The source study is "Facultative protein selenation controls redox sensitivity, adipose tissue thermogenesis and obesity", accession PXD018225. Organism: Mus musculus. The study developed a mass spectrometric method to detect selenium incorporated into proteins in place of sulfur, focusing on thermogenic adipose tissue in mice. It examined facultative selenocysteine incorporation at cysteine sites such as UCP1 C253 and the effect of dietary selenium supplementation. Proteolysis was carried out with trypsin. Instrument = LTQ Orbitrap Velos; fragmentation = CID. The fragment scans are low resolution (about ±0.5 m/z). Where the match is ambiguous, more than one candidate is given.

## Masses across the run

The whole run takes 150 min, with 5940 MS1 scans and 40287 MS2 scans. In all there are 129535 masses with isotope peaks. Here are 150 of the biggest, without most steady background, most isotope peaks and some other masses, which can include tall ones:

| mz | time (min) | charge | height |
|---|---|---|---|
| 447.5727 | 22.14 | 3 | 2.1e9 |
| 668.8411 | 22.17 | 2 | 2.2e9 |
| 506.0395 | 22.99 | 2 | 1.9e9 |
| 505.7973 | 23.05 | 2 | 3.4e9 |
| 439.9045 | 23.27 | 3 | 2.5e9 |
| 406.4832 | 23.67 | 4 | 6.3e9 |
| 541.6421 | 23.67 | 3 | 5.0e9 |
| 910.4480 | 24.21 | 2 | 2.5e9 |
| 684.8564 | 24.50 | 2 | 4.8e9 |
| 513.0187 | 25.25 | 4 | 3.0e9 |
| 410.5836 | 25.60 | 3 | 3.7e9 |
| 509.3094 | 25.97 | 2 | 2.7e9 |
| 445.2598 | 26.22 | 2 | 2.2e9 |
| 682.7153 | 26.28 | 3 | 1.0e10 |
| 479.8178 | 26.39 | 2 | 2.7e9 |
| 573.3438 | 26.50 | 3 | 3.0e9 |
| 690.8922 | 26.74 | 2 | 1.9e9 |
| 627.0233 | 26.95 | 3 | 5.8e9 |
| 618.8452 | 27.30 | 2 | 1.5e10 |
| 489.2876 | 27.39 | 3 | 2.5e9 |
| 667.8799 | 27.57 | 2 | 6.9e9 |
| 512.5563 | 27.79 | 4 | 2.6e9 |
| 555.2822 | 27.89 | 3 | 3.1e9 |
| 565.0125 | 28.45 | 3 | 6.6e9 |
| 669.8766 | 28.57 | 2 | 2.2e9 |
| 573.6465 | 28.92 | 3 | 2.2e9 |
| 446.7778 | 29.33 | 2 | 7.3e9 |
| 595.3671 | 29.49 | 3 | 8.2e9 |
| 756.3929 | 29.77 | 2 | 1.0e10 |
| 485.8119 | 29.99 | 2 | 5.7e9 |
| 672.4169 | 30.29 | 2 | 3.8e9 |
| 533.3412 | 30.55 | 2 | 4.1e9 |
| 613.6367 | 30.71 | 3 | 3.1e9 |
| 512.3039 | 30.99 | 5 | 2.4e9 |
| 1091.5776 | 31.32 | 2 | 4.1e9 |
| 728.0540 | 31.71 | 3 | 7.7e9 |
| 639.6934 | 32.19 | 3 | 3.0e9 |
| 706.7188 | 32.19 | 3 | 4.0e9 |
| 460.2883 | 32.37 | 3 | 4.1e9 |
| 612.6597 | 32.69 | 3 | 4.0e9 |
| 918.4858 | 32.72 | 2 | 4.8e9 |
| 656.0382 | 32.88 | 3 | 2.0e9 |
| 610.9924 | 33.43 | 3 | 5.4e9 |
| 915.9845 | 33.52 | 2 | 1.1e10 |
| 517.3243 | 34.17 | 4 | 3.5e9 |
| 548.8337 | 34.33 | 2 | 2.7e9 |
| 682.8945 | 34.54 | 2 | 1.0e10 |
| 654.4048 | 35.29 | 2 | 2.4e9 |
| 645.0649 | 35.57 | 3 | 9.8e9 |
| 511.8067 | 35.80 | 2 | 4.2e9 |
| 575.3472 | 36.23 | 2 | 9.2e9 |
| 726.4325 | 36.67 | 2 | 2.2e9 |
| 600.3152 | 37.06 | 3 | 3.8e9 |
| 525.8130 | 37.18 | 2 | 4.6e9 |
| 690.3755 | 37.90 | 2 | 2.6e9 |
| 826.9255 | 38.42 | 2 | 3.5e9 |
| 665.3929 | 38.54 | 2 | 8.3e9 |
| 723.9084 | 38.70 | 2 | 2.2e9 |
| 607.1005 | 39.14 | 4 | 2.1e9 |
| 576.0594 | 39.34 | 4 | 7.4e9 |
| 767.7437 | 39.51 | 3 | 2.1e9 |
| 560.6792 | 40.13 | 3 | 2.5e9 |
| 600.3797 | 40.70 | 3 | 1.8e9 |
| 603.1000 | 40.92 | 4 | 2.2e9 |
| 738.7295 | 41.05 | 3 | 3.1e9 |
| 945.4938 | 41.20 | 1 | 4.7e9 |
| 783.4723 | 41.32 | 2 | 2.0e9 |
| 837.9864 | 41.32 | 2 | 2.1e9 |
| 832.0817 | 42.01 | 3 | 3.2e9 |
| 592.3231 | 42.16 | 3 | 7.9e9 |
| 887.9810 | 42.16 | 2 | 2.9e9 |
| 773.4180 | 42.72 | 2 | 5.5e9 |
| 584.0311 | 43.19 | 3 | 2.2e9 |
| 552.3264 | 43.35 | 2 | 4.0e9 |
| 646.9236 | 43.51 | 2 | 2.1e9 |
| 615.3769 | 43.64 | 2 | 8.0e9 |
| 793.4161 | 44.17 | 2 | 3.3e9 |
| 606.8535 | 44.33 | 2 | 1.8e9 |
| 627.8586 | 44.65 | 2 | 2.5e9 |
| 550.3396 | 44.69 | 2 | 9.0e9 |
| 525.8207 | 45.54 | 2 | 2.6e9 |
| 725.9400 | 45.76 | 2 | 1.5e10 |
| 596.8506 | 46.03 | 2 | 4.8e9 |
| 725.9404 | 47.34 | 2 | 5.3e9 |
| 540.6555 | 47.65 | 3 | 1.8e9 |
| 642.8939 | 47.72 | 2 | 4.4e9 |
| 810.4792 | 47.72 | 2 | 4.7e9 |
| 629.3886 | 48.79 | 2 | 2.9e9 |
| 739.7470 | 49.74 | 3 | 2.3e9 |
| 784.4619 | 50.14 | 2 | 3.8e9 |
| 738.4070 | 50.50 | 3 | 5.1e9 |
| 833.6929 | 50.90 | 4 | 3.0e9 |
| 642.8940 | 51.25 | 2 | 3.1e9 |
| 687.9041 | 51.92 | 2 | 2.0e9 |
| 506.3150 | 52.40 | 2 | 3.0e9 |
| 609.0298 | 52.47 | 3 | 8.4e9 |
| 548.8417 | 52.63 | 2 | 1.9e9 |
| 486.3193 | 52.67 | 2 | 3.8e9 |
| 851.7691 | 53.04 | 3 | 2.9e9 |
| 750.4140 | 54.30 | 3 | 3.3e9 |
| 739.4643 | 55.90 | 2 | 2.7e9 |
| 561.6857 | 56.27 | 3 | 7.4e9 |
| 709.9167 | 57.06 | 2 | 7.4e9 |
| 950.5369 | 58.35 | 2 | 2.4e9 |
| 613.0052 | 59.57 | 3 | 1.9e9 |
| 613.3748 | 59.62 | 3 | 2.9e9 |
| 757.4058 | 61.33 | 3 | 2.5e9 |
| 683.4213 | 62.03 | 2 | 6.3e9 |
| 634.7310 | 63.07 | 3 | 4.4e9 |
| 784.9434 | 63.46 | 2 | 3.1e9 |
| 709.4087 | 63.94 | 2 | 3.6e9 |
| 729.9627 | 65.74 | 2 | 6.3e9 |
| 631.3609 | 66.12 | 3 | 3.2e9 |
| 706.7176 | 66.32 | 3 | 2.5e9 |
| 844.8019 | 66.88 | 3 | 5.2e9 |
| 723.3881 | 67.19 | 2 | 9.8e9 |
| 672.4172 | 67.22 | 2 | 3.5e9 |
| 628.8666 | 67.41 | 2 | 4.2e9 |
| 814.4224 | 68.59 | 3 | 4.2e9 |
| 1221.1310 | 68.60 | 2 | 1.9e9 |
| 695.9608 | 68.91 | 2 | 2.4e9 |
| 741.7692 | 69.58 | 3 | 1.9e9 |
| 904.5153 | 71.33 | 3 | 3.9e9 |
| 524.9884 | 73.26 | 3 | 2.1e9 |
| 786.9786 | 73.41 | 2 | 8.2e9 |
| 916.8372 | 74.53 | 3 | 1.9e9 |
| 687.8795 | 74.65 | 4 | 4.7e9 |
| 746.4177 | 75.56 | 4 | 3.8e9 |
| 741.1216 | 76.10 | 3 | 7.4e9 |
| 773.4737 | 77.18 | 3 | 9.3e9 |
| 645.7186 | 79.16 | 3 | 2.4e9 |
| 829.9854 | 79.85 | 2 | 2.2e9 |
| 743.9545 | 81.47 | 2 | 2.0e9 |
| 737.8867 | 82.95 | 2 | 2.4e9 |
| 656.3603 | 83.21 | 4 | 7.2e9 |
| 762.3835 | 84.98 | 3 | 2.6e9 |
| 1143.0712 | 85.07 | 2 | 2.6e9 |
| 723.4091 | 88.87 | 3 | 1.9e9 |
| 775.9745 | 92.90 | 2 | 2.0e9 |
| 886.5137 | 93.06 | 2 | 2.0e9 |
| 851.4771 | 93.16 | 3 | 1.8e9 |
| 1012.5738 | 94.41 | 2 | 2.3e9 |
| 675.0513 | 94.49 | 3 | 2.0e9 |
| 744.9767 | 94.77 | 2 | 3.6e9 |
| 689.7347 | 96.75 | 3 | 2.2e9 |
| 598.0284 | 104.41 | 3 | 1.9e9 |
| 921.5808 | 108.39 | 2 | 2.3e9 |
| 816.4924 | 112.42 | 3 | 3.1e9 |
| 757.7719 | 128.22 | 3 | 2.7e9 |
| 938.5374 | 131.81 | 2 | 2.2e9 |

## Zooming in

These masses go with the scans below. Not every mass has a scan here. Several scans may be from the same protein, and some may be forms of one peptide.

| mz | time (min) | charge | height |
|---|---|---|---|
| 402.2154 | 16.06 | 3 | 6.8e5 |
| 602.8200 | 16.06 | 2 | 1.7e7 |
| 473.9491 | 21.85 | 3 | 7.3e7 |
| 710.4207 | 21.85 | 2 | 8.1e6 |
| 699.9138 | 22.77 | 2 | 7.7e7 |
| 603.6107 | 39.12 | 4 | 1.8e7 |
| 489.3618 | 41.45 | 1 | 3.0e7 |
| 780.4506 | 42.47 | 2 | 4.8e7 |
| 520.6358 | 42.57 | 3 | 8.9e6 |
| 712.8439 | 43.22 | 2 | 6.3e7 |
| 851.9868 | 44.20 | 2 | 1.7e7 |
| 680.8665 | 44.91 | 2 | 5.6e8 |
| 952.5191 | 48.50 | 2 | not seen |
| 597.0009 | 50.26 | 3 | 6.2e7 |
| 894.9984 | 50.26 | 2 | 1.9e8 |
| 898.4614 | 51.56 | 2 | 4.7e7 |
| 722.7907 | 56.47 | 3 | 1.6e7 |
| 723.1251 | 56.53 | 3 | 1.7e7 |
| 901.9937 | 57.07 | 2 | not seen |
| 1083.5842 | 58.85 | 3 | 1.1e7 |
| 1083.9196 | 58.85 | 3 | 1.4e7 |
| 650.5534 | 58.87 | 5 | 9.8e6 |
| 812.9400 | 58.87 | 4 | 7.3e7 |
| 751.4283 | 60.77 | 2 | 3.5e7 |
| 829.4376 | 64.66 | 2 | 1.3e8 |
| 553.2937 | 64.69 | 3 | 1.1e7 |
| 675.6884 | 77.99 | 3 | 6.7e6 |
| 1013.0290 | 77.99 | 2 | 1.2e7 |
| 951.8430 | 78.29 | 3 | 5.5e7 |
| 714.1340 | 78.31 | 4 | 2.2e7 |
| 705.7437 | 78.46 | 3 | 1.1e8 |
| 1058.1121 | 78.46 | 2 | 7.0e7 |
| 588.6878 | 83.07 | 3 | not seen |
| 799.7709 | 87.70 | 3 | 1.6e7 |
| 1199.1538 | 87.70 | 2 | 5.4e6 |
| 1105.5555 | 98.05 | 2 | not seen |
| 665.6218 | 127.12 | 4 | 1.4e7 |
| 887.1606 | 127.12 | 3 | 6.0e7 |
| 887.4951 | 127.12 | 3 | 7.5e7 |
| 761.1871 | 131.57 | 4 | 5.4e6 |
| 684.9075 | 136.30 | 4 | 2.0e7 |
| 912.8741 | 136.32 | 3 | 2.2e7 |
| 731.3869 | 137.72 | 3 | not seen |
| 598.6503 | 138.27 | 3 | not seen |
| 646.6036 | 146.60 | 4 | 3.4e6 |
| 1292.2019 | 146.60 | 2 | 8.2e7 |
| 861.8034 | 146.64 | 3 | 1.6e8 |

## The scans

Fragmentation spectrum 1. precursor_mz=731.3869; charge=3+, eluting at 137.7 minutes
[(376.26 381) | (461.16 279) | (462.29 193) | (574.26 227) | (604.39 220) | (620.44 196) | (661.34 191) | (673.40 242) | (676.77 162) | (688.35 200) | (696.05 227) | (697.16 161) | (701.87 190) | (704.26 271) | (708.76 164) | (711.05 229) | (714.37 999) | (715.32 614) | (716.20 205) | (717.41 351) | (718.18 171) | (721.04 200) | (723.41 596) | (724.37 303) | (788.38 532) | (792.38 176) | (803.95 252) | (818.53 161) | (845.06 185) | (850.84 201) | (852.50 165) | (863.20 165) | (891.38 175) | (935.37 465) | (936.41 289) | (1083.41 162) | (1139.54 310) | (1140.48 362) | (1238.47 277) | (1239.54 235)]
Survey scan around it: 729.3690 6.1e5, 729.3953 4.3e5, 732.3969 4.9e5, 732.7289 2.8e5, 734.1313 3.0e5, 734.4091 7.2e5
Leading candidate: no reliable match

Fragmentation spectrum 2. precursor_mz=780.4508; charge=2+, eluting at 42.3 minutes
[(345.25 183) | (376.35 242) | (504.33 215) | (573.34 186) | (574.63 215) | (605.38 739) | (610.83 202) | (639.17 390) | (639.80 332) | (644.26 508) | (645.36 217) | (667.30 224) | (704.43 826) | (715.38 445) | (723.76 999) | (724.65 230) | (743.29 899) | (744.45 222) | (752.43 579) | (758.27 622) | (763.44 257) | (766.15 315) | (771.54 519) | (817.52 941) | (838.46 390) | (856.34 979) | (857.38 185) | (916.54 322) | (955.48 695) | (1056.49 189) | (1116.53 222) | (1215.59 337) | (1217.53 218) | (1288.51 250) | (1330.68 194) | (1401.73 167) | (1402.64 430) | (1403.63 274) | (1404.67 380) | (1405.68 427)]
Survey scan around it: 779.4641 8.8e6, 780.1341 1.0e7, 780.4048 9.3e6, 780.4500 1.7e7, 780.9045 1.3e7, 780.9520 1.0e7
Leading candidate: [TMT6plex]-DC[Nethylmaleimide]AVIVTQK[TMT6plex] (confidence 99%)
Assignments: b1 (345.25), y1 (376.35), y2 (504.33), b2 (573.34), y3 (605.38), b3 (644.26), b3 13C (645.36), y4 (704.43), b4 (743.29), b4 13C (744.45), p-H2O^2 (771.54), y5 (817.52), b5 (856.34), b5 13C (857.38), y6 (916.54), b6 (955.48), b7 (1056.49), y8 (1215.59)

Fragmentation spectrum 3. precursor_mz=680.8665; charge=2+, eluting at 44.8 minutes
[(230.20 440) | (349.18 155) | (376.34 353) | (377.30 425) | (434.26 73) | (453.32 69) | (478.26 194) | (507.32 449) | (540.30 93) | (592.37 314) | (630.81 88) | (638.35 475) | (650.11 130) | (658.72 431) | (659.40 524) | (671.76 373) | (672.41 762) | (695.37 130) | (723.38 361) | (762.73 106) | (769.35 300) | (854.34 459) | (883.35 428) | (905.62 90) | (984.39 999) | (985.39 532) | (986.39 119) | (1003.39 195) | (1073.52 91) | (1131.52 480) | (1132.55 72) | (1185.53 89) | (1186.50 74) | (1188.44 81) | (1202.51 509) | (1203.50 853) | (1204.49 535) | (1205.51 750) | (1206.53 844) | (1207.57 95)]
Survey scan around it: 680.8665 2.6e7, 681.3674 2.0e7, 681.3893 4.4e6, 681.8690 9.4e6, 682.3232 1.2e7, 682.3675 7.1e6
Leading candidate: [TMT6plex]-FTNMMMK[TMT6plex] (confidence 99%)
Assignments: a1 (349.18), y1 (376.34), b1 (377.30), b2 (478.26), y2 (507.32), b3 (592.37), y3 (638.35), p-H2O^2 (671.76), a4 (695.37), b4 (723.38), y4 (769.35), b5 (854.34), y5 (883.35), y6 (984.39)

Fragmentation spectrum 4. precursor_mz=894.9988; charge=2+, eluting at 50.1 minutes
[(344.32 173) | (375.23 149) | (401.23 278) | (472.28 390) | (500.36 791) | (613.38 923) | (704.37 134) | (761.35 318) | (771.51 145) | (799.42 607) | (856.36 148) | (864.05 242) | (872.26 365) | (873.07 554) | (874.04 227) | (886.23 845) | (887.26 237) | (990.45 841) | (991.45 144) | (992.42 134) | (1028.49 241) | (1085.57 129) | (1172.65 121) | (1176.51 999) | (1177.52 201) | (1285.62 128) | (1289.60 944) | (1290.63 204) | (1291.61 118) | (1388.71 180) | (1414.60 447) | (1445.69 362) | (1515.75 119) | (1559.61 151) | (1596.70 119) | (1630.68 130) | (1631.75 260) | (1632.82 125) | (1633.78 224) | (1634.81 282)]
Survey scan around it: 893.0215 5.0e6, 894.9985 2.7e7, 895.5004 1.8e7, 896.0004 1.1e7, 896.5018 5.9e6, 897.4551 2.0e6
Leading candidate: [TMT6plex]-NGVLWTQGSLETVR (confidence 99%)
Assignments: y3 (375.23), b2 (401.23), a3 (472.28), b3 (500.36), b4 (613.38), y6 (704.37), y7 (761.35), a5 (771.51), b5 (799.42), p-H2O^2 (886.23), y9 (990.45), y9 13C (991.45), b7 (1028.49), b8 (1085.57), b9 (1172.65), y10 (1176.51), y10 13C (1177.52), b10 (1285.62), y11 (1289.60), y11 13C (1290.63), y12 (1388.71), b11 (1414.60), y13 (1445.69), b12 (1515.75)

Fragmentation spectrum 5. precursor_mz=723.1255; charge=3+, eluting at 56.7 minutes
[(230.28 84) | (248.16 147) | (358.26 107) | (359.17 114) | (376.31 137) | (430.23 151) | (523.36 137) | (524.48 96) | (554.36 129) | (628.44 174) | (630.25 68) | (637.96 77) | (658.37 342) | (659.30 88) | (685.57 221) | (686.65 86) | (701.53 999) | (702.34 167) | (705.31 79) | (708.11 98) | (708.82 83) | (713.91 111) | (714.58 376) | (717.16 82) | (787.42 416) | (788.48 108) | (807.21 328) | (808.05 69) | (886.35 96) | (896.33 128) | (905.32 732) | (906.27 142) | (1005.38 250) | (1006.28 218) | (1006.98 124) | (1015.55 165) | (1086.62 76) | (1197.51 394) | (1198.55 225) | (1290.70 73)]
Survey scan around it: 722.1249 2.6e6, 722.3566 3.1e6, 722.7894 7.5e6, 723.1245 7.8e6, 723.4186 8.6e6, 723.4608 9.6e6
Leading candidate: [TMT6plex]-QPVPLEQVEALK[TMT6plex]K[TMT6plex] picked at isotope +1 (confidence 35%); or other (confidence 65%)
Assignments: b1 (358.26), y1-NH3 (359.17), y1 (376.31), b3 (554.36), y7-H2O^2 (628.44), y8^2 (701.53), y10^2 (807.21), b12^2 or y12-H2O^2 (896.33), y12^2 (905.32)

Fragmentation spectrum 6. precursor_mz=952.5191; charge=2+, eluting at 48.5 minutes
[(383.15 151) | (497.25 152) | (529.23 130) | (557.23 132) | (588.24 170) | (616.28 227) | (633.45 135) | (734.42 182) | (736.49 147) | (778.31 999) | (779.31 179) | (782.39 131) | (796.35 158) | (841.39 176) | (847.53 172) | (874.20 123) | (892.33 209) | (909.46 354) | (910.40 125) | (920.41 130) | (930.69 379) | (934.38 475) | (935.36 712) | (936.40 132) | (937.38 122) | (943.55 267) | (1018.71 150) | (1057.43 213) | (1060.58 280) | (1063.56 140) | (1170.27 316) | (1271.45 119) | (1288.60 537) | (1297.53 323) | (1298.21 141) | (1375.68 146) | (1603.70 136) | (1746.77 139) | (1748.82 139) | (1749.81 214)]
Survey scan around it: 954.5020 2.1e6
Leading candidate: [TMT6plex]-AC[Nethylmaleimide]SPGASEITGLSK[TMT6plex] (confidence 99%)
Assignments: b2 (529.23), a3 (588.24), b3 (616.28), y4 (633.45), y5 (734.42), b6 (841.39), y6 (847.53), p-H2O^2 (943.55), b8 (1057.43), y8 (1063.56), b10 (1271.45), y11 (1288.60), y12 (1375.68), y13 (1603.70)

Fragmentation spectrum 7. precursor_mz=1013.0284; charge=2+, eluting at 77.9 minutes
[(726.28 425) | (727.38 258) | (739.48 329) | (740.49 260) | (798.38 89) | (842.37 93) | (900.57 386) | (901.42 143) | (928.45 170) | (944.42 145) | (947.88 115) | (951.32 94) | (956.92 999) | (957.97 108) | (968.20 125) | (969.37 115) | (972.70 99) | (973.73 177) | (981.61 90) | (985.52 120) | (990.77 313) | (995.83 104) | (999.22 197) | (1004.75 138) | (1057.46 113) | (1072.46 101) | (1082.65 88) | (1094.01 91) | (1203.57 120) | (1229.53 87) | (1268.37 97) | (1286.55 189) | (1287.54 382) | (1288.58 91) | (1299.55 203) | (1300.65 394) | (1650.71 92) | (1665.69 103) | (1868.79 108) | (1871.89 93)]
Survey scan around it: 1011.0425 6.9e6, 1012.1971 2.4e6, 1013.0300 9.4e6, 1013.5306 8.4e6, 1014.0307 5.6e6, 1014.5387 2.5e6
Leading candidate: [TMT6plex]-MYSDAFLNDSYLK[TMT6plex] (confidence 90%)
Assignments: b4 (726.28), b4 13C (727.38), y4 (739.48), b6 (944.42), b7 (1057.46), b9 (1286.55), y9 (1299.55)

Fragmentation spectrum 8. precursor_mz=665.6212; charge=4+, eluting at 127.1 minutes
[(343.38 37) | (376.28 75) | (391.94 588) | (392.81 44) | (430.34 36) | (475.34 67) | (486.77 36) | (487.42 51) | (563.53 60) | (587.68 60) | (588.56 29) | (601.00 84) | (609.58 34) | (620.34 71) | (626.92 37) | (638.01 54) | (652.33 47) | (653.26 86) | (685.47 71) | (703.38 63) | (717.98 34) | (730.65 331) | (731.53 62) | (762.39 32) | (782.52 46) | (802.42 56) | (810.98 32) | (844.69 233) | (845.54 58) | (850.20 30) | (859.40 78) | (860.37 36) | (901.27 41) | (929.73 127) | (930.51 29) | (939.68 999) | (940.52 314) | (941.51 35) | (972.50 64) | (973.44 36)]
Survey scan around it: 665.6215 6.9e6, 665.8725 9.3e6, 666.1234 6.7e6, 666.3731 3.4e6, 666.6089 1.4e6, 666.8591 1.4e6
Leading candidate: [TMT6plex]-LGDGMVGLC[Nethylmaleimide]PLAHMQPPLVK[TMT6plex] (confidence 99%)
Assignments: y1 (376.28), y5^2 (391.94), y2 (475.34), y13^3 or b9^2 (601.00), y15^3 (653.26), y4 (685.47), b5 (703.38), y11^2 (730.65), y5 (782.52), b6 (802.42), y12^2 (844.69), b7 (859.40), b7 13C (860.37), y14^2 (929.73), b15^2 (939.68), b8 (972.50), b8 13C (973.44)

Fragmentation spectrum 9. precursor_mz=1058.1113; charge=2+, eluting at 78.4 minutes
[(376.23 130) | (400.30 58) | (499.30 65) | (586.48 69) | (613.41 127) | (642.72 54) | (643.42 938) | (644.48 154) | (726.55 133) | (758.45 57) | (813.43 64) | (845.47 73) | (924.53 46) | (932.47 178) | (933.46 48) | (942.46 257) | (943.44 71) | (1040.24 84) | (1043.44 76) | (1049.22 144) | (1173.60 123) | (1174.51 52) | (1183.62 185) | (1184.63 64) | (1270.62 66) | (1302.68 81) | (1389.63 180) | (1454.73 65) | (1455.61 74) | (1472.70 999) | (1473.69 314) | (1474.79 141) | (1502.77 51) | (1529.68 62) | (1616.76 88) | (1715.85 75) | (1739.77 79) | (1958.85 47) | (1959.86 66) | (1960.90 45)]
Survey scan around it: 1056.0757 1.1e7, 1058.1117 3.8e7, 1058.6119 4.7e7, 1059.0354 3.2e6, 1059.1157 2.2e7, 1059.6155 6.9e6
Leading candidate: [TMT6plex]-GIVNLSELQSSDGPLK[TMT6plex] (confidence 99%)
Assignments: y1 (376.23), b2 (400.30), b3 (499.30), y3 (586.48), b4 (613.41), y10-H2O^2 (642.72), y4 (643.42), y4 13C (644.48), b5 (726.55), y5 (758.45), b6 (813.43), y6 (845.47), b7-H2O (924.53), y7 (932.47), y7 13C (933.46), b7 (942.46), b7 13C (943.44), y8-NH3 (1043.44), p-H2O^2 (1049.22), y9 (1173.60), y9 13C (1174.51), b9 (1183.62), b9 13C (1184.63), b10 (1270.62), y10 (1302.68), y11 (1389.63), b12-H2O (1454.73), b12-NH3 (1455.61), b12 (1472.70), b12 13C (1473.69), y12 (1502.77), b13 (1529.68), y13 (1616.76), y14 (1715.85), b15 (1739.77)

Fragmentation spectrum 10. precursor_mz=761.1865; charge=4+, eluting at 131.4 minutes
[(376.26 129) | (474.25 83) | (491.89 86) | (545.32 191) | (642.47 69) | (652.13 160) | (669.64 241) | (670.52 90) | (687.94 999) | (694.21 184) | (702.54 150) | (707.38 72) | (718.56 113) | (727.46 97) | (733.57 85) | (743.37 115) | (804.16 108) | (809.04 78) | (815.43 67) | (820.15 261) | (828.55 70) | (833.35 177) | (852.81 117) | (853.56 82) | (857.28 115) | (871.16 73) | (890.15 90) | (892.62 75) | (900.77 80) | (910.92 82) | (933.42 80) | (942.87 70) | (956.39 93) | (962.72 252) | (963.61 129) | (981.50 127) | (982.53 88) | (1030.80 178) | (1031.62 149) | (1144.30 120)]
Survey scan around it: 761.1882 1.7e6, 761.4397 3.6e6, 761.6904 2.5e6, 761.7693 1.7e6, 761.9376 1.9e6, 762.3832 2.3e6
Leading candidate: [TMT6plex]-MLAPIPEPK[TMT6plex]PGDLIEIFRPMYR (confidence 90%)
Assignments: b2 (474.25), b3 (545.32), b4 (642.47), y10^2 (669.64), y15^3 (687.94), b9^2 or y11-NH3^2 (718.56), y13^2 (804.16), y19^3 (833.35), b13-H2O^2 (900.77), b7 (981.50), b15^2 (1030.80), y17^2 (1144.30)

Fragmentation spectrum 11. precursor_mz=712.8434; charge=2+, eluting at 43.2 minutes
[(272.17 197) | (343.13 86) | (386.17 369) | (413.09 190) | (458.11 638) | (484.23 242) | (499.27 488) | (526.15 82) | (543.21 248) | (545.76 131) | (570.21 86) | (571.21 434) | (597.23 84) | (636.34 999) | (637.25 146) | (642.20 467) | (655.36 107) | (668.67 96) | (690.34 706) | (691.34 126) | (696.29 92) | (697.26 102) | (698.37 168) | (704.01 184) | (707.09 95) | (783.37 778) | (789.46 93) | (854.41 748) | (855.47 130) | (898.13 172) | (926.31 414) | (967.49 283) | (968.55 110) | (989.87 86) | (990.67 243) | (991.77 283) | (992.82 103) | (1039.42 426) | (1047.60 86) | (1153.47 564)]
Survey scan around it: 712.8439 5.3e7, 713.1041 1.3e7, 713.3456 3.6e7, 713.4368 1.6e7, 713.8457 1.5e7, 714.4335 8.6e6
Leading candidate: C[Nethylmaleimide]GGDIAFHLNPR (confidence 99%)
Assignments: y2 (272.17), b3 (343.13), y3 (386.17), b4 (458.11), y8^2 (484.23), y4 (499.27), a5 (543.21), y10^2 (570.21), b5 (571.21), y5 (636.34), y5 13C (637.25), b6 (642.20), p-H2O^2 (704.01), y6 (783.37), y7 (854.41), y7 13C (855.47), b8 (926.31), y8 (967.49), y8 13C (968.55), b9 (1039.42), b10 (1153.47)

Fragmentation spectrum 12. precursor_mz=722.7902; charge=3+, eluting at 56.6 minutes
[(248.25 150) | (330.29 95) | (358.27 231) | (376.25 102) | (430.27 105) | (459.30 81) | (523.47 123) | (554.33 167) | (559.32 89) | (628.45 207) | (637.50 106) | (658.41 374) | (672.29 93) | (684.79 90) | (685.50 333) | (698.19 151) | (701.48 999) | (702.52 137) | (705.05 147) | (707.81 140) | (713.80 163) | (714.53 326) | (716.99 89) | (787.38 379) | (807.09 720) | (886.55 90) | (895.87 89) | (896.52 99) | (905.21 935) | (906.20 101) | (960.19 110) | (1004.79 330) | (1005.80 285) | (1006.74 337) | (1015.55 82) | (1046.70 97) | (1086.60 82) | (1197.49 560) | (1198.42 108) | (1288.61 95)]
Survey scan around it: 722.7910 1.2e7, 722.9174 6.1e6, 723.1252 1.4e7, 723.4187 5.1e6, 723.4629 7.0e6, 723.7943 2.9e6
Leading candidate: [TMT6plex]-QPVPLEQVEALK[TMT6plex]K[TMT6plex] (confidence 99%)
Assignments: a1 (330.29), b1 (358.27), y1 (376.25), y4^2 (459.30), b3 (554.33), y7-H2O^2 (628.45), y7^2 (637.50), p-H2O^3 (716.99), y10^2 (807.09), b12^2 or y12-H2O^2 (895.87), y12^2 (905.21), y5 (1046.70)

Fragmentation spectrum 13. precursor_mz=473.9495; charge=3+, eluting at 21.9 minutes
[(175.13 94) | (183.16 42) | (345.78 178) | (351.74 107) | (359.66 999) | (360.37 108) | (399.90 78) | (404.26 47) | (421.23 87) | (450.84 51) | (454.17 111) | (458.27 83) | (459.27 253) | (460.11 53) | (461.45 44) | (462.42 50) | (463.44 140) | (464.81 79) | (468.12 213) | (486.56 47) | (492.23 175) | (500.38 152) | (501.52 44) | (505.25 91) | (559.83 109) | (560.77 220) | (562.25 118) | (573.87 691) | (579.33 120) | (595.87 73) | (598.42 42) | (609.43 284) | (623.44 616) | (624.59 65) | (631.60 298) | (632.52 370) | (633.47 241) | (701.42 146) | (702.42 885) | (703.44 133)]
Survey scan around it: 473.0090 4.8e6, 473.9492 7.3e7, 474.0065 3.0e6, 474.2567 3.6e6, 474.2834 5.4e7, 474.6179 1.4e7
Leading candidate: [TMT6plex]-SSTGRPIAFVR (confidence 99%)
Assignments: y1 (175.13), y6^2 (351.74), b5^2 (359.66), y3 (421.23), y8^2 (458.27), b7^2 (464.81), p-H2O^3 (468.12), y4 (492.23), b8^2 (500.38), b3 (505.25), b4 (562.25), b9^2 (573.87), b10^2 (623.44), y6 (702.42), y6 13C (703.44)

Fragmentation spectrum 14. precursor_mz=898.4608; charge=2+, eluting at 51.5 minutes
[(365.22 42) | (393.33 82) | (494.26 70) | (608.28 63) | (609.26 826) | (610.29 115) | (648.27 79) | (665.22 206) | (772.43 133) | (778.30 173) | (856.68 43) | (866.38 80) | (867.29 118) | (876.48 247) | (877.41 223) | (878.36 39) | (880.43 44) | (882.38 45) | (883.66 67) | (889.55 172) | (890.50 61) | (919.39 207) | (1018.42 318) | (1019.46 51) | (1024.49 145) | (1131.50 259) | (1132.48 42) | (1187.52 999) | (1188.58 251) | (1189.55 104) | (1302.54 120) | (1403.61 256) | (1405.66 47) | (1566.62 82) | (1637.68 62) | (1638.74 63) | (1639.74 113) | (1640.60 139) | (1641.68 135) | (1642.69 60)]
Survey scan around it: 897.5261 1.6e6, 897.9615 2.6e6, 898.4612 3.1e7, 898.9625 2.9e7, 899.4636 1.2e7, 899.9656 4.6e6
Leading candidate: [TMT6plex]-YTDYFVIGSGTSTR (confidence 99%)
Assignments: a1 (365.22), b1 (393.33), b2 (494.26), y6 (608.28), b3 (609.26), b3 13C (610.29), y7-NH3 (648.27), y7 (665.22), b4 (772.43), y8 (778.30), y9 (877.41), y9 13C (878.36), p-H2O^2 (889.55), b5 (919.39), b6 (1018.42), b6 13C (1019.46), y10 (1024.49), b7 (1131.50), b7 13C (1132.48), y11 (1187.52), b8 (1188.58), b8 13C (1189.55), y12 (1302.54), y13 (1403.61), a11 (1405.66)

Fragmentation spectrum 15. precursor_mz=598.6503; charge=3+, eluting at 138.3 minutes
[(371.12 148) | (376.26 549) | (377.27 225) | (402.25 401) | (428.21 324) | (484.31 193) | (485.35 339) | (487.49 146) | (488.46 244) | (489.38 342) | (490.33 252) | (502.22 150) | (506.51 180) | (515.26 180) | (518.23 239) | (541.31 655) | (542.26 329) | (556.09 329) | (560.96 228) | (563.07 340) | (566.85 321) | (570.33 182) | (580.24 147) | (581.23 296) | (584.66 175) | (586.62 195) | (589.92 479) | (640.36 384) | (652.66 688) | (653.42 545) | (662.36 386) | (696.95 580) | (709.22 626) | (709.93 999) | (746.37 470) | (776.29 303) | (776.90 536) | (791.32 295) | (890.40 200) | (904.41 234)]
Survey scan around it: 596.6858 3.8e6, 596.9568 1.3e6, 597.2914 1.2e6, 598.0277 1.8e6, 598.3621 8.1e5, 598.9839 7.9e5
Leading candidate: [TMT6plex]-GMPFELC[Nethylmaleimide]FLVQR (confidence 90%)
Assignments: y3 (402.25), y7^2 (502.22), y4 or b3 (515.26), y8^2 or b7^2 (566.85), y9^2 or b8^2 (640.36), y5 or b4 (662.36), b9^2 (696.95), b10^2 (746.37), b5 (791.32), y6 (890.40), b6 (904.41)

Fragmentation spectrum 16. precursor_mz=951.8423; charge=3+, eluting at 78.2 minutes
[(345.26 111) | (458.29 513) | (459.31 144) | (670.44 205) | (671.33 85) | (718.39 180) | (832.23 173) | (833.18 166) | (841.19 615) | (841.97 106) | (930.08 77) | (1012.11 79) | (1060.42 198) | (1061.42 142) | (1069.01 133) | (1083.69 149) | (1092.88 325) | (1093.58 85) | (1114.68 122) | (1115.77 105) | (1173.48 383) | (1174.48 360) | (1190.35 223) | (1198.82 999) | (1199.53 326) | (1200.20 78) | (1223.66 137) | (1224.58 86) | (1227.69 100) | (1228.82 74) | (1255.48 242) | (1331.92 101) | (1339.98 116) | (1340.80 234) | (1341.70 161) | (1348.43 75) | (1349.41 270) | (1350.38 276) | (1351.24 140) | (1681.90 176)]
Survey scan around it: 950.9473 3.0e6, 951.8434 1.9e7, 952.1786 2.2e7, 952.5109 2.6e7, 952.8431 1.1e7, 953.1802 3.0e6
Leading candidate: [TMT6plex]-DLMENC[Nethylmaleimide]IPNNQLSK[TMT6plex]PDALVR (confidence 99%)
Assignments: b1 (345.26), y4 or b2 (458.29), y6 (670.44), y6 13C (671.33), b4 (718.39), y13^2 (841.19), b6 (1060.42), b6 13C (1061.42), y16^2 (1069.01), b14-H2O^2 (1083.69), b14^2 (1092.88), y8 (1114.68), y8 13C (1115.77), b7 (1173.48), y18^2 or b16^2 (1198.82), y9 (1227.69), y9 13C (1228.82), y19^2 (1255.48), b19^2 (1339.98)

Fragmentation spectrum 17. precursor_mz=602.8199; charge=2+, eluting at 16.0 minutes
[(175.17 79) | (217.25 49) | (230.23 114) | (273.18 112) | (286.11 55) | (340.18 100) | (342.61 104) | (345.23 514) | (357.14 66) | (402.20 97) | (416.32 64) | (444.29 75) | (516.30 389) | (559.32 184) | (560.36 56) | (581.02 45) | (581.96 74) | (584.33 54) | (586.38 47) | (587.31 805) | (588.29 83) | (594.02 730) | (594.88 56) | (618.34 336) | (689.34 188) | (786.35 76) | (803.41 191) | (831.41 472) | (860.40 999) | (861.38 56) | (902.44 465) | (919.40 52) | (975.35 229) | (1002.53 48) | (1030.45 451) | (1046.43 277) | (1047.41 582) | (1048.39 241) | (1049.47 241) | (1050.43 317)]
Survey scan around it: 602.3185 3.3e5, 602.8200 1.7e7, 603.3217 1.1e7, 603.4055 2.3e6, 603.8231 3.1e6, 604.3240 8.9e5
Leading candidate: [TMT6plex]-N[Deamidated]GNAPFAQR (confidence 99%)
Assignments: y1 (175.17), y2-NH3 (286.11), b1 (345.23), y3-NH3 (357.14), b2 (402.20), b3 (516.30), a4 (559.32), b4 (587.31), b4 13C (588.29), p-H2O^2 (594.02), y5 (618.34), y6 (689.34), y7-NH3 (786.35), y7 (803.41), b6 (831.41), y8 (860.40), y8 13C (861.38), b7 (902.44), a8 (1002.53), b8 (1030.45)

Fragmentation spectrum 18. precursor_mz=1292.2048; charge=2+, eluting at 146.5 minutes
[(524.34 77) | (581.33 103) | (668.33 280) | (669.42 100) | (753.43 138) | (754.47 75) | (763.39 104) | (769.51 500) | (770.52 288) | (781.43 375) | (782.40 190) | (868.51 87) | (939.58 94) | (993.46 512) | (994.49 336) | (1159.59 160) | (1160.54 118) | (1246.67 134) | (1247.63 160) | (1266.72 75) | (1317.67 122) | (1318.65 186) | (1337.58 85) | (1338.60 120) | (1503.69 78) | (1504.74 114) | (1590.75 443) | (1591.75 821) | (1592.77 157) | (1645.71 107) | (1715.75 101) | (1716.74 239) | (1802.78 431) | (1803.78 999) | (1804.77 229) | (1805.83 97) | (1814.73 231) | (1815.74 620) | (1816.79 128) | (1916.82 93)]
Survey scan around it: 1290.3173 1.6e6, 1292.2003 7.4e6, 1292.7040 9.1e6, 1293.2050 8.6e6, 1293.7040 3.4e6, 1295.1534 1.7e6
Leading candidate: [TMT6plex]-FFGSLPDSWASGYAVPVVTVVR (confidence 99%)
Assignments: b2 (524.34), b3 (581.33), b4 (668.33), b4 13C (669.42), a5 (753.43), b5-H2O (763.39), y7 (769.51), y7 13C (770.52), b5 (781.43), b5 13C (782.40), y8 (868.51), y9 (939.58), b7 (993.46), b7 13C (994.49), y11 (1159.59), y11 13C (1160.54), y12 (1246.67), b9 (1266.72), y13 (1317.67), b10 (1337.58), y14 (1503.69), y15 (1590.75), b14 (1715.75), y17 (1802.78), b15 (1814.73)

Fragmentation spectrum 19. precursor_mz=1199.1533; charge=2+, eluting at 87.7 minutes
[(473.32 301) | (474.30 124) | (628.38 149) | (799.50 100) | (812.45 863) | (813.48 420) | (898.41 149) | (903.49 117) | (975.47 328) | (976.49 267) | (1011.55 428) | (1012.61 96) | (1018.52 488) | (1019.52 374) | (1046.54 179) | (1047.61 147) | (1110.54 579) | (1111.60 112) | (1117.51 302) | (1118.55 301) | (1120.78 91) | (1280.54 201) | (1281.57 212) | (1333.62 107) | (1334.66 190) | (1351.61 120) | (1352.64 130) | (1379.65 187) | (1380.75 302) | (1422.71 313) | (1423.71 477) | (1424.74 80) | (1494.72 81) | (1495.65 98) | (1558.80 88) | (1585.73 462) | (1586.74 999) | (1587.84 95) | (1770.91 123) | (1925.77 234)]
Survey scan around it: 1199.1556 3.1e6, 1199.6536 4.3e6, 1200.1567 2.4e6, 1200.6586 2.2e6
Leading candidate: [TMT6plex]-GLVEFQDVSFAYPNQPK[TMT6plex] (confidence 99%)
Assignments: y2 (473.32), y2 13C (474.30), b4 (628.38), y5 (812.45), y5 13C (813.48), b6 (903.49), y6 (975.47), b7 (1018.52), b7 13C (1019.52), y7 (1046.54), y7 13C (1047.61), b8 (1117.51), y9 (1280.54), b10-H2O (1333.62), b10-NH3 (1334.66), b10 (1351.61), y10 (1379.65), b11 (1422.71), y11 (1494.72), b12 (1585.73)

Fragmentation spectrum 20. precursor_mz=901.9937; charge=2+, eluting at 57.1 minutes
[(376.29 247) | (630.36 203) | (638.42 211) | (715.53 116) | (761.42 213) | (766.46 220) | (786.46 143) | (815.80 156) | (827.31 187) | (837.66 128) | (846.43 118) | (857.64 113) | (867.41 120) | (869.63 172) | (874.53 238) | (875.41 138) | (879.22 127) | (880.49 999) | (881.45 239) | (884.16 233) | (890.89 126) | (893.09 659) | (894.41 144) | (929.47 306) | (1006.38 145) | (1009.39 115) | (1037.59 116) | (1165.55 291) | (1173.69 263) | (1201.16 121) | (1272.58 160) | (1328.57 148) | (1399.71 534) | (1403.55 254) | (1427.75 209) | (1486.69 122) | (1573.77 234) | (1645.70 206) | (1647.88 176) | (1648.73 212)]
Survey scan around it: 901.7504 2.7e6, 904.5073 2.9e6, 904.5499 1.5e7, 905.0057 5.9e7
Leading candidate: [TMT6plex]-SSPEMLYQYVK[TMT6plex] (confidence 99%)
Assignments: y1 or a2 (376.29), b4 (630.36), y3 (638.42), b5 (761.42), y4 (766.46), a6 (846.43), b6 (874.53), b6 13C (875.41), p-H2O^2 (893.09), y5 (929.47), b7 (1037.59), b8 (1165.55), y7 (1173.69), b9 (1328.57), y9 (1399.71), b10 (1427.75), y10 (1486.69)

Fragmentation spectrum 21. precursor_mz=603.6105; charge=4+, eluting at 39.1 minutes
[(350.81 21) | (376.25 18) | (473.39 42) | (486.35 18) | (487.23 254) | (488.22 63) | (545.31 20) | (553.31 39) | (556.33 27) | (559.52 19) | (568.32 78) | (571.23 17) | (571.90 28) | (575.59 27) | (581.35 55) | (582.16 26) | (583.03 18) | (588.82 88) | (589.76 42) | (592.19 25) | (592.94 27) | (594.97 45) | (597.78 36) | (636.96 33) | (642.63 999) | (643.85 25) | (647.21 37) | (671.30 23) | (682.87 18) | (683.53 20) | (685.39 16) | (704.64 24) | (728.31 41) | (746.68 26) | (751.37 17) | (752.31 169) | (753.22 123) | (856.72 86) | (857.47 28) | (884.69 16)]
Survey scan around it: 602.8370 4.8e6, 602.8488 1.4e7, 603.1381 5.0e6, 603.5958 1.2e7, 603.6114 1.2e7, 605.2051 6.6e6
Leading candidate: [TMT6plex]-AADGRPLHFFIQTVRPK[TMT6plex] (confidence 99%)
Assignments: y2 (473.39), b3 (487.23), b3 13C (488.22), b9-H2O^2 (588.82), b9^2 (597.78), y14^3 (642.63), b10^2 (671.30), y12^2 (856.72)

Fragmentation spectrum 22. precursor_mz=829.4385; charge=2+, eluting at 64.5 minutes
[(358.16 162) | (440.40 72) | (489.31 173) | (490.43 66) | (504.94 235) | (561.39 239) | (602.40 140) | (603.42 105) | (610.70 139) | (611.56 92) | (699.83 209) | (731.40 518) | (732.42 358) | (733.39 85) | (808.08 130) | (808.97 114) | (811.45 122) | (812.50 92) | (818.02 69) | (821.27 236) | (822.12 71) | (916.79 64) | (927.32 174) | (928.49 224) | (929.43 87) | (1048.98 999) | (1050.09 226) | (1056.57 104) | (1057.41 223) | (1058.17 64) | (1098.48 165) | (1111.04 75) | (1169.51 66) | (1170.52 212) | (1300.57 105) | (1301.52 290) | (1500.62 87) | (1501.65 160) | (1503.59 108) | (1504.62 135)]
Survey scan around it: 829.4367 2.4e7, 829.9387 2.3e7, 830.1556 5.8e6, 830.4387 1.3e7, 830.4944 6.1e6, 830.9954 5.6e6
Leading candidate: [TMT6plex]-QMIEVPNC[Nethylmaleimide]ITR (confidence 99%)
Assignments: b1 (358.16), b2 (489.31), b2 13C (490.43), b3 (602.40), y5 or b4 (731.40), y6-NH3 (811.45), p-NH3^2 (821.27), y8 (1056.57), y9 (1169.51), y10 (1300.57)

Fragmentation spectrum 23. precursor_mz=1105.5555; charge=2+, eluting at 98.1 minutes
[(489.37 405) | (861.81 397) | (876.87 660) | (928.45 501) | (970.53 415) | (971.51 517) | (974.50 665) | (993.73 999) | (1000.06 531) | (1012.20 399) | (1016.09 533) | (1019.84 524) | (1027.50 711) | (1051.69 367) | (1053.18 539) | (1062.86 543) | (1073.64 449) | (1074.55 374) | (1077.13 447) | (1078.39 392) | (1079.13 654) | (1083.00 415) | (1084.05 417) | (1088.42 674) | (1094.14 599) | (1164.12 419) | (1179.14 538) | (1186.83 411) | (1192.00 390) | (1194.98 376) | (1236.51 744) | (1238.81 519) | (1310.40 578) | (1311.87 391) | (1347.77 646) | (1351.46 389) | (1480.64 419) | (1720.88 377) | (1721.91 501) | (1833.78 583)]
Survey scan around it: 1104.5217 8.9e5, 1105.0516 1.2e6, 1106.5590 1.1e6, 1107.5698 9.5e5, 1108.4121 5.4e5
Leading candidate: [TMT6plex]-FAGLLQDMQVTGVEDDSR (confidence 60%); or other (confidence 40%)
Assignments: y9^2 (489.37), b7 (974.50), b8-NH3 or y10-NH3 (1088.42), y11 (1236.51), y12 (1351.46), y17 (1833.78)

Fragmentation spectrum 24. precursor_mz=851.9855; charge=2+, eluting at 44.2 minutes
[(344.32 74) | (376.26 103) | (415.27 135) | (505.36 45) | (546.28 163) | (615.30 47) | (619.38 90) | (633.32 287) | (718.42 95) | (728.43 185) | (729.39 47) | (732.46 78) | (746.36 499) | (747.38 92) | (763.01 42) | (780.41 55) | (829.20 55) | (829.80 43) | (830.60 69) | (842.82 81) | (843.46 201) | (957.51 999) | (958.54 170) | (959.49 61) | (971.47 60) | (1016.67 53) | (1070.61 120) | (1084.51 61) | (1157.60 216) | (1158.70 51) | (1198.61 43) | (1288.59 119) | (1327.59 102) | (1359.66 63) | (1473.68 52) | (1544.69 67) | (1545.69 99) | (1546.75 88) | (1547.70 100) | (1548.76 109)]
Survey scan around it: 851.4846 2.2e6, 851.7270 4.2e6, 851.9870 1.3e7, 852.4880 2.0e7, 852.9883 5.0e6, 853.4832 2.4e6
Leading candidate: [TMT6plex]-NAMSLPQLNEK[TMT6plex] (confidence 99%)
Assignments: b1 (344.32), y1 (376.26), b2 (415.27), y2 (505.36), b3 (546.28), b4-H2O (615.30), y3 (619.38), b4 (633.32), a5 (718.42), b5-H2O (728.43), y4 (732.46), b5 (746.36), b5 13C (747.38), p-H2O^2 (842.82), y6 (957.51), y6 13C (958.54), b7 (971.47), y7 (1070.61), b8 (1084.51), y8 (1157.60), y8 13C (1158.70), b9 (1198.61), y9 (1288.59), b10 (1327.59), y10 (1359.66)

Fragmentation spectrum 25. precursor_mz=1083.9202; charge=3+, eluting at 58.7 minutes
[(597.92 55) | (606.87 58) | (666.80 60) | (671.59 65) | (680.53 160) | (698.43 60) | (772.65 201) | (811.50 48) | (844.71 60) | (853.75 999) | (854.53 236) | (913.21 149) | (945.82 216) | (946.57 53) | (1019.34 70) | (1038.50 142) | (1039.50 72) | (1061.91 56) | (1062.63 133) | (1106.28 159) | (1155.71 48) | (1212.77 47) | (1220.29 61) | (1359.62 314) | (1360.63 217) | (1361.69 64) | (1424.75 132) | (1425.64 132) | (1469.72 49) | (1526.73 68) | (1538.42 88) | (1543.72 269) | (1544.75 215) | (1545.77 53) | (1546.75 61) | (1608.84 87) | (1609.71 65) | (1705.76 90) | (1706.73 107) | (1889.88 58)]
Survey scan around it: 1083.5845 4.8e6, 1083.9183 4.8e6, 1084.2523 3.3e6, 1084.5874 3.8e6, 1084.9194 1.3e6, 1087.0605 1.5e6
Leading candidate: [TMT6plex]-LRPQSVQSSFPSPPSPSSDVQLTTLAHR picked at isotope +1 (confidence 90%)
Assignments: b9^2 (606.87), b10^2 (680.53), y6 (698.43), b12^2 (772.65), y16^2 (853.75), b15^2 (913.21), y18^2 (945.82), y9 or b7 (1038.50), y20^2 (1062.63), y21^2 or b19^2 (1106.28), b20^2 (1155.71), b9 (1212.77), b10 (1359.62), b10 13C (1360.63), y13 or b25-H2O^2 (1424.75), b26^2 (1469.72), b12-NH3 (1526.73), b12 (1543.72), b12 13C (1544.75), y15 (1608.84), y15 13C (1609.71), y16 (1705.76), y16 13C (1706.73), y18 (1889.88)

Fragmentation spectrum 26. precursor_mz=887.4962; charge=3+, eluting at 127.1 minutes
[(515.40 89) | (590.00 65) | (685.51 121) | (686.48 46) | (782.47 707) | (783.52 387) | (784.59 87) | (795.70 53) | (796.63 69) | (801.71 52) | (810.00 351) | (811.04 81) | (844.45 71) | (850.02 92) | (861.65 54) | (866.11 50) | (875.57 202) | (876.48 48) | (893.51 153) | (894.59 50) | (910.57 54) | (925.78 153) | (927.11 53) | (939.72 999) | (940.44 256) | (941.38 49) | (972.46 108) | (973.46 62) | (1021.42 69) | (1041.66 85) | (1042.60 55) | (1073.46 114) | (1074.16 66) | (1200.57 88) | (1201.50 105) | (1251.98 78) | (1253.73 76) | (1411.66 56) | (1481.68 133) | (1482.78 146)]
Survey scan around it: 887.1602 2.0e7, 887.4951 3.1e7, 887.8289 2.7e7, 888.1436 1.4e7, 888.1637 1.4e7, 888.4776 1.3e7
Leading candidate: [TMT6plex]-LGDGMVGLC[Nethylmaleimide]PLAHMQPPLVK[TMT6plex] picked at isotope +1 (confidence 90%)
Assignments: b3 (515.40), y8^2 (590.00), y4 (685.51), y4 13C (686.48), y5 (782.47), y5 13C (783.52), b13^2 (810.00), y12^2 (844.45), b14^2 (875.57), y6-NH3 (893.51), y6-NH3 13C (894.59), y6 (910.57), b15^2 (939.72), b8 (972.46), b8 13C (973.46), y7 (1041.66), y7 13C (1042.60), y17^2 (1073.46), b9 (1200.57), b12 (1481.68), b12 13C (1482.78)

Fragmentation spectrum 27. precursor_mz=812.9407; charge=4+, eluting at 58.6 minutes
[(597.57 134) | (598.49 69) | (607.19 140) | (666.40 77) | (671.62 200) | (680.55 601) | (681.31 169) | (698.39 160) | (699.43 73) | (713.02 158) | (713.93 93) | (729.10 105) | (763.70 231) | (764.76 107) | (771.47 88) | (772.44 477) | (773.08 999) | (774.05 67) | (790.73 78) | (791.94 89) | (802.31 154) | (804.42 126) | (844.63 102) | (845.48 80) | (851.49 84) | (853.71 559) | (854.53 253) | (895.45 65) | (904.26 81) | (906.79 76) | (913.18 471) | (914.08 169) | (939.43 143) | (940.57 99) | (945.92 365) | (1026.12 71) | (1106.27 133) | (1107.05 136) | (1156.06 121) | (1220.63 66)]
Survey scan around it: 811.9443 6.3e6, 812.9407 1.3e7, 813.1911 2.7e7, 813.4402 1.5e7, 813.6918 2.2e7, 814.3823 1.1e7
Leading candidate: [TMT6plex]-LRPQSVQSSFPSPPSPSSDVQLTTLAHR (confidence 90%)
Assignments: y5 (597.57), y5 13C (598.49), b9^2 (607.19), b10^2 (680.55), y6 (698.39), y6 13C (699.43), y13^2 (713.02), b11^2 (729.10), b12^2 (772.44), y16-H2O^2 (844.63), y16^2 (853.71), b15^2 (913.18), y8 (939.43), y8 13C (940.57), y18^2 (945.92), y21^2 or b19^2 (1106.27), b20^2 (1156.06)

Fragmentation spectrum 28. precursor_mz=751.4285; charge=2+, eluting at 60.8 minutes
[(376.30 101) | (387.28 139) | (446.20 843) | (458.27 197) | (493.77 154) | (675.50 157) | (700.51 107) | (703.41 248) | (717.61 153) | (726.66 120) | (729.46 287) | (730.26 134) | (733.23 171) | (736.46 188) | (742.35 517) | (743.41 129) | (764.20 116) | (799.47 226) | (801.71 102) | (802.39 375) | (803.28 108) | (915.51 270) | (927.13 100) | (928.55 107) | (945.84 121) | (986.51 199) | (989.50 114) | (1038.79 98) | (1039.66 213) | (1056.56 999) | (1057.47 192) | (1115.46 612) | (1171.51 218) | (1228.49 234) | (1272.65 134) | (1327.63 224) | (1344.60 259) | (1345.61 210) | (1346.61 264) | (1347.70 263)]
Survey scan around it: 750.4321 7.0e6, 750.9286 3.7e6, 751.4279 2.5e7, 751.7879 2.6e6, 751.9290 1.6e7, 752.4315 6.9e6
Leading candidate: [TMT6plex]-TDQEVLAELVR (confidence 99%)
Assignments: y3 (387.28), b2 (446.20), y6 (700.51), b4 (703.41), p-H2O^2 (742.35), y7 (799.47), b5 (802.39), b5 13C (803.28), b6 (915.51), y8 (928.55), b7 (986.51), y9 (1056.56), y9 13C (1057.47), b8 (1115.46), y10 (1171.51), b9 (1228.49), b10 (1327.63)

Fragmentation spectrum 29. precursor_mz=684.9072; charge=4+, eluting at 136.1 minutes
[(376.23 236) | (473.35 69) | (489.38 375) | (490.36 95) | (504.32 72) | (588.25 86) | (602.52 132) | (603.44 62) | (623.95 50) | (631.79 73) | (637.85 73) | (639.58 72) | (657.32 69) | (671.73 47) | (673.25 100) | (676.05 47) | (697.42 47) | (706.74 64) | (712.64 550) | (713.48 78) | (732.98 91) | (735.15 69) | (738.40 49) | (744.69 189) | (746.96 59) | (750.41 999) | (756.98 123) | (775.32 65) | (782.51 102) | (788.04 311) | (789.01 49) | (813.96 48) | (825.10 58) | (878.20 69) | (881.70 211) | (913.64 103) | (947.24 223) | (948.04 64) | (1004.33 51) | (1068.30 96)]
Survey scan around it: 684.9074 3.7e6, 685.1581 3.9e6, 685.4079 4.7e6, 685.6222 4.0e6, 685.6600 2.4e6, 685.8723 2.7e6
Leading candidate: [TMT6plex]-FK[TMT6plex]QVGVSLTDDLMNQLLK[TMT6plex] (confidence 90%)
Assignments: y1 (376.23), y2 (489.38), y2 13C (490.36), y3 (602.52), y3 13C (603.44), y4-H2O (712.64), b11^2 (825.10), b12^2 (881.70), b13^2 (947.24), b14^2 (1004.33), b15^2 (1068.30)

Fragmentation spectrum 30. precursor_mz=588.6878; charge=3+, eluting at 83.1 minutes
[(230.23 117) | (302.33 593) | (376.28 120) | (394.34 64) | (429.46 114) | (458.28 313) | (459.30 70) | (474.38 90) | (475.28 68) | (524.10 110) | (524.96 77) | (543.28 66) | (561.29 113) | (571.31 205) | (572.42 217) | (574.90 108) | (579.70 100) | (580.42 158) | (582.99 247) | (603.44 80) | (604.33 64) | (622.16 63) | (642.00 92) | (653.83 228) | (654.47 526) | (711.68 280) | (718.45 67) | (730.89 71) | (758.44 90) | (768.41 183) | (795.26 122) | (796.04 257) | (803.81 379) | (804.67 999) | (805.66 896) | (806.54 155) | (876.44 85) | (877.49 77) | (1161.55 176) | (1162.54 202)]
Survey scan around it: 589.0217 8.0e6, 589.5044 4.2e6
Leading candidate: [TMT6plex]-LDLFSALGDAK[TMT6plex]R (confidence 99%)
Assignments: y3^2 (302.33), b2 (458.28), b2 13C (459.30), y8^2 or b8^2 (524.10), a3 (543.28), b3 (571.31), b9-H2O^2 (572.42), p-H2O^3 (582.99), y3 (603.44), y10^2 (653.83), y11^2 (711.68), y5-NH3 (758.44), b11^2 (795.26), b6 (876.44), b9 (1161.55)

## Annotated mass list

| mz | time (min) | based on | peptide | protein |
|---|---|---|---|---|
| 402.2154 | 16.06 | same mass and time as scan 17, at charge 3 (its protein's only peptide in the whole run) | [TMT6plex]-N[Deamidated]GNAPFAQR | Coa3 (rests on one peptide) |
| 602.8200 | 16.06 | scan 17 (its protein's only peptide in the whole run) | [TMT6plex]-N[Deamidated]GNAPFAQR | Coa3 (rests on one peptide) |
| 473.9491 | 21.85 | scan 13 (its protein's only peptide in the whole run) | [TMT6plex]-SSTGRPIAFVR | Slirp (rests on one peptide) |
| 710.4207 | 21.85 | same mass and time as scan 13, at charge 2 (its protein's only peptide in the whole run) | [TMT6plex]-SSTGRPIAFVR | Slirp (rests on one peptide) |
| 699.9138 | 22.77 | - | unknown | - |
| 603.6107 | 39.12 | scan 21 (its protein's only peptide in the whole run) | [TMT6plex]-AADGRPLHFFIQTVRPK[TMT6plex] | Myorg (rests on one peptide) |
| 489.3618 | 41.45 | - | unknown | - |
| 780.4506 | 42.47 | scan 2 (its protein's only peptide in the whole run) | [TMT6plex]-DC[Nethylmaleimide]AVIVTQK[TMT6plex] | Psma6 (rests on one peptide) |
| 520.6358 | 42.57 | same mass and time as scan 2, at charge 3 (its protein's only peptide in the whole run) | [TMT6plex]-DC[Nethylmaleimide]AVIVTQK[TMT6plex] | Psma6 (rests on one peptide) |
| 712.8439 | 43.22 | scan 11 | C[Nethylmaleimide]GGDIAFHLNPR | Lgals9 |
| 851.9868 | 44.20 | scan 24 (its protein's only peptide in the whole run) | [TMT6plex]-NAMSLPQLNEK[TMT6plex] | Cdc42ep4 (rests on one peptide) |
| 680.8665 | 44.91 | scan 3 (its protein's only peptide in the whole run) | [TMT6plex]-FTNMMMK[TMT6plex] | Mrps7 (rests on one peptide) |
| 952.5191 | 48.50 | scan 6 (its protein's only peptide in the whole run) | [TMT6plex]-AC[Nethylmaleimide]SPGASEITGLSK[TMT6plex] | Trex1 (rests on one peptide) |
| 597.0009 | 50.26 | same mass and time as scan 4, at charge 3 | [TMT6plex]-NGVLWTQGSLETVR | Siglec1 |
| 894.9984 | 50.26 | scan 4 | [TMT6plex]-NGVLWTQGSLETVR | Siglec1 |
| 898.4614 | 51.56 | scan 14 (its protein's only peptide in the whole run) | [TMT6plex]-YTDYFVIGSGTSTR | Malsu1 (rests on one peptide) |
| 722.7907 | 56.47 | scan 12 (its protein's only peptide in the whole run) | [TMT6plex]-QPVPLEQVEALK[TMT6plex]K[TMT6plex] | Uaca (rests on one peptide) |
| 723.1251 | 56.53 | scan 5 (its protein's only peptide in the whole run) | [TMT6plex]-QPVPLEQVEALK[TMT6plex]K[TMT6plex] picked at isotope +1 (only a guess) | Uaca, if the peptide is right (rests on one peptide) |
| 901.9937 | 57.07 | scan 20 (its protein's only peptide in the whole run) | [TMT6plex]-SSPEMLYQYVK[TMT6plex] | Rpap3 (rests on one peptide) |
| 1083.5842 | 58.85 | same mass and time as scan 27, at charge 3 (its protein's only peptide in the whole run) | [TMT6plex]-LRPQSVQSSFPSPPSPSSDVQLTTLAHR | Aup1 (rests on one peptide) |
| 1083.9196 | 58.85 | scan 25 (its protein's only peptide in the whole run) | [TMT6plex]-LRPQSVQSSFPSPPSPSSDVQLTTLAHR picked at isotope +1 | Aup1 (rests on one peptide) |
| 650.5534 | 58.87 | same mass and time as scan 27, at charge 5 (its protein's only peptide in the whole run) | [TMT6plex]-LRPQSVQSSFPSPPSPSSDVQLTTLAHR | Aup1 (rests on one peptide) |
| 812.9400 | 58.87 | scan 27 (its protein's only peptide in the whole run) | [TMT6plex]-LRPQSVQSSFPSPPSPSSDVQLTTLAHR | Aup1 (rests on one peptide) |
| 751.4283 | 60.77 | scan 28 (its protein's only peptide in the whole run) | [TMT6plex]-TDQEVLAELVR | Grtp1 (rests on one peptide) |
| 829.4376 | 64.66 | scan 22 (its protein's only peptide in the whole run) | [TMT6plex]-QMIEVPNC[Nethylmaleimide]ITR | Ifi211 (or a close relative) (rests on one peptide) |
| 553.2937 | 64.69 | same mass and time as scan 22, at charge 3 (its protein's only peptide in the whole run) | [TMT6plex]-QMIEVPNC[Nethylmaleimide]ITR | Ifi211 (or a close relative) (rests on one peptide) |
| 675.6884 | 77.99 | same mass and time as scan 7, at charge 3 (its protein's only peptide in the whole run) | [TMT6plex]-MYSDAFLNDSYLK[TMT6plex] | Stag1 (or a close relative) (rests on one peptide) |
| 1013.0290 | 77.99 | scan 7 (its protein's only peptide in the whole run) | [TMT6plex]-MYSDAFLNDSYLK[TMT6plex] | Stag1 (or a close relative) (rests on one peptide) |
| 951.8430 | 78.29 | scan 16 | [TMT6plex]-DLMENC[Nethylmaleimide]IPNNQLSK[TMT6plex]PDALVR | Maco1 |
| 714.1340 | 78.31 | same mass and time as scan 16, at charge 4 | [TMT6plex]-DLMENC[Nethylmaleimide]IPNNQLSK[TMT6plex]PDALVR | Maco1 |
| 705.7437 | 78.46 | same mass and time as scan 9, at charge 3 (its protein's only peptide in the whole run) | [TMT6plex]-GIVNLSELQSSDGPLK[TMT6plex] | Pdss2 (rests on one peptide) |
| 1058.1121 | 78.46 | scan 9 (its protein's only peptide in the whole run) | [TMT6plex]-GIVNLSELQSSDGPLK[TMT6plex] | Pdss2 (rests on one peptide) |
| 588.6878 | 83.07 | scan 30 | [TMT6plex]-LDLFSALGDAK[TMT6plex]R | Maco1 |
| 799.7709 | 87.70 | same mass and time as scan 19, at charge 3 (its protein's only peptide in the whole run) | [TMT6plex]-GLVEFQDVSFAYPNQPK[TMT6plex] | Tap1 (rests on one peptide) |
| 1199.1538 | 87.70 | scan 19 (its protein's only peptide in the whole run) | [TMT6plex]-GLVEFQDVSFAYPNQPK[TMT6plex] | Tap1 (rests on one peptide) |
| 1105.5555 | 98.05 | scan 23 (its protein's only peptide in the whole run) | [TMT6plex]-FAGLLQDMQVTGVEDDSR (uncertain) | Clec16a, if the peptide is right (rests on one peptide) |
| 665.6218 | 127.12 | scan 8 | [TMT6plex]-LGDGMVGLC[Nethylmaleimide]PLAHMQPPLVK[TMT6plex] | Fastkd5 |
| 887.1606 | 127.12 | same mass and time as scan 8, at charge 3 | [TMT6plex]-LGDGMVGLC[Nethylmaleimide]PLAHMQPPLVK[TMT6plex] | Fastkd5 |
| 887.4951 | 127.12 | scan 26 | [TMT6plex]-LGDGMVGLC[Nethylmaleimide]PLAHMQPPLVK[TMT6plex] picked at isotope +1 | Fastkd5 |
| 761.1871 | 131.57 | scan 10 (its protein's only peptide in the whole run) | [TMT6plex]-MLAPIPEPK[TMT6plex]PGDLIEIFRPMYR | Plaat3 (rests on one peptide) |
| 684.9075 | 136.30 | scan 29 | [TMT6plex]-FK[TMT6plex]QVGVSLTDDLMNQLLK[TMT6plex] | Fastkd5 |
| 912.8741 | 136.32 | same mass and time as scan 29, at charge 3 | [TMT6plex]-FK[TMT6plex]QVGVSLTDDLMNQLLK[TMT6plex] | Fastkd5 |
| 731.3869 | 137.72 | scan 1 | unknown | - |
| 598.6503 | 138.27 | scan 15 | [TMT6plex]-GMPFELC[Nethylmaleimide]FLVQR | Lgals9 |
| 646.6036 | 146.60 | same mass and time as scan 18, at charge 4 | [TMT6plex]-FFGSLPDSWASGYAVPVVTVVR | Htatip2 |
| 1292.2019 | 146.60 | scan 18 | [TMT6plex]-FFGSLPDSWASGYAVPVVTVVR | Htatip2 |
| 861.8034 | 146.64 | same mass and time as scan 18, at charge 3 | [TMT6plex]-FFGSLPDSWASGYAVPVVTVVR | Htatip2 |

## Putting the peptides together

- Scans 8, 26 and 29: 2 peptides of FAST kinase domain-containing protein 5, mitochondrial (Fastkd5, Q7TMV3). These scans cover residues 617-634 and 675-694 of its 762 residues.
- Scans 11 and 15: 2 peptides of Galectin-9 (Lgals9, O08573). These scans cover residues 95-106 and 258-269 of its 353 residues.
- Scans 16 and 30: 2 peptides of Macoilin (Maco1, Q7TQE6). These scans cover residues 366-385 and 580-591 of its 664 residues.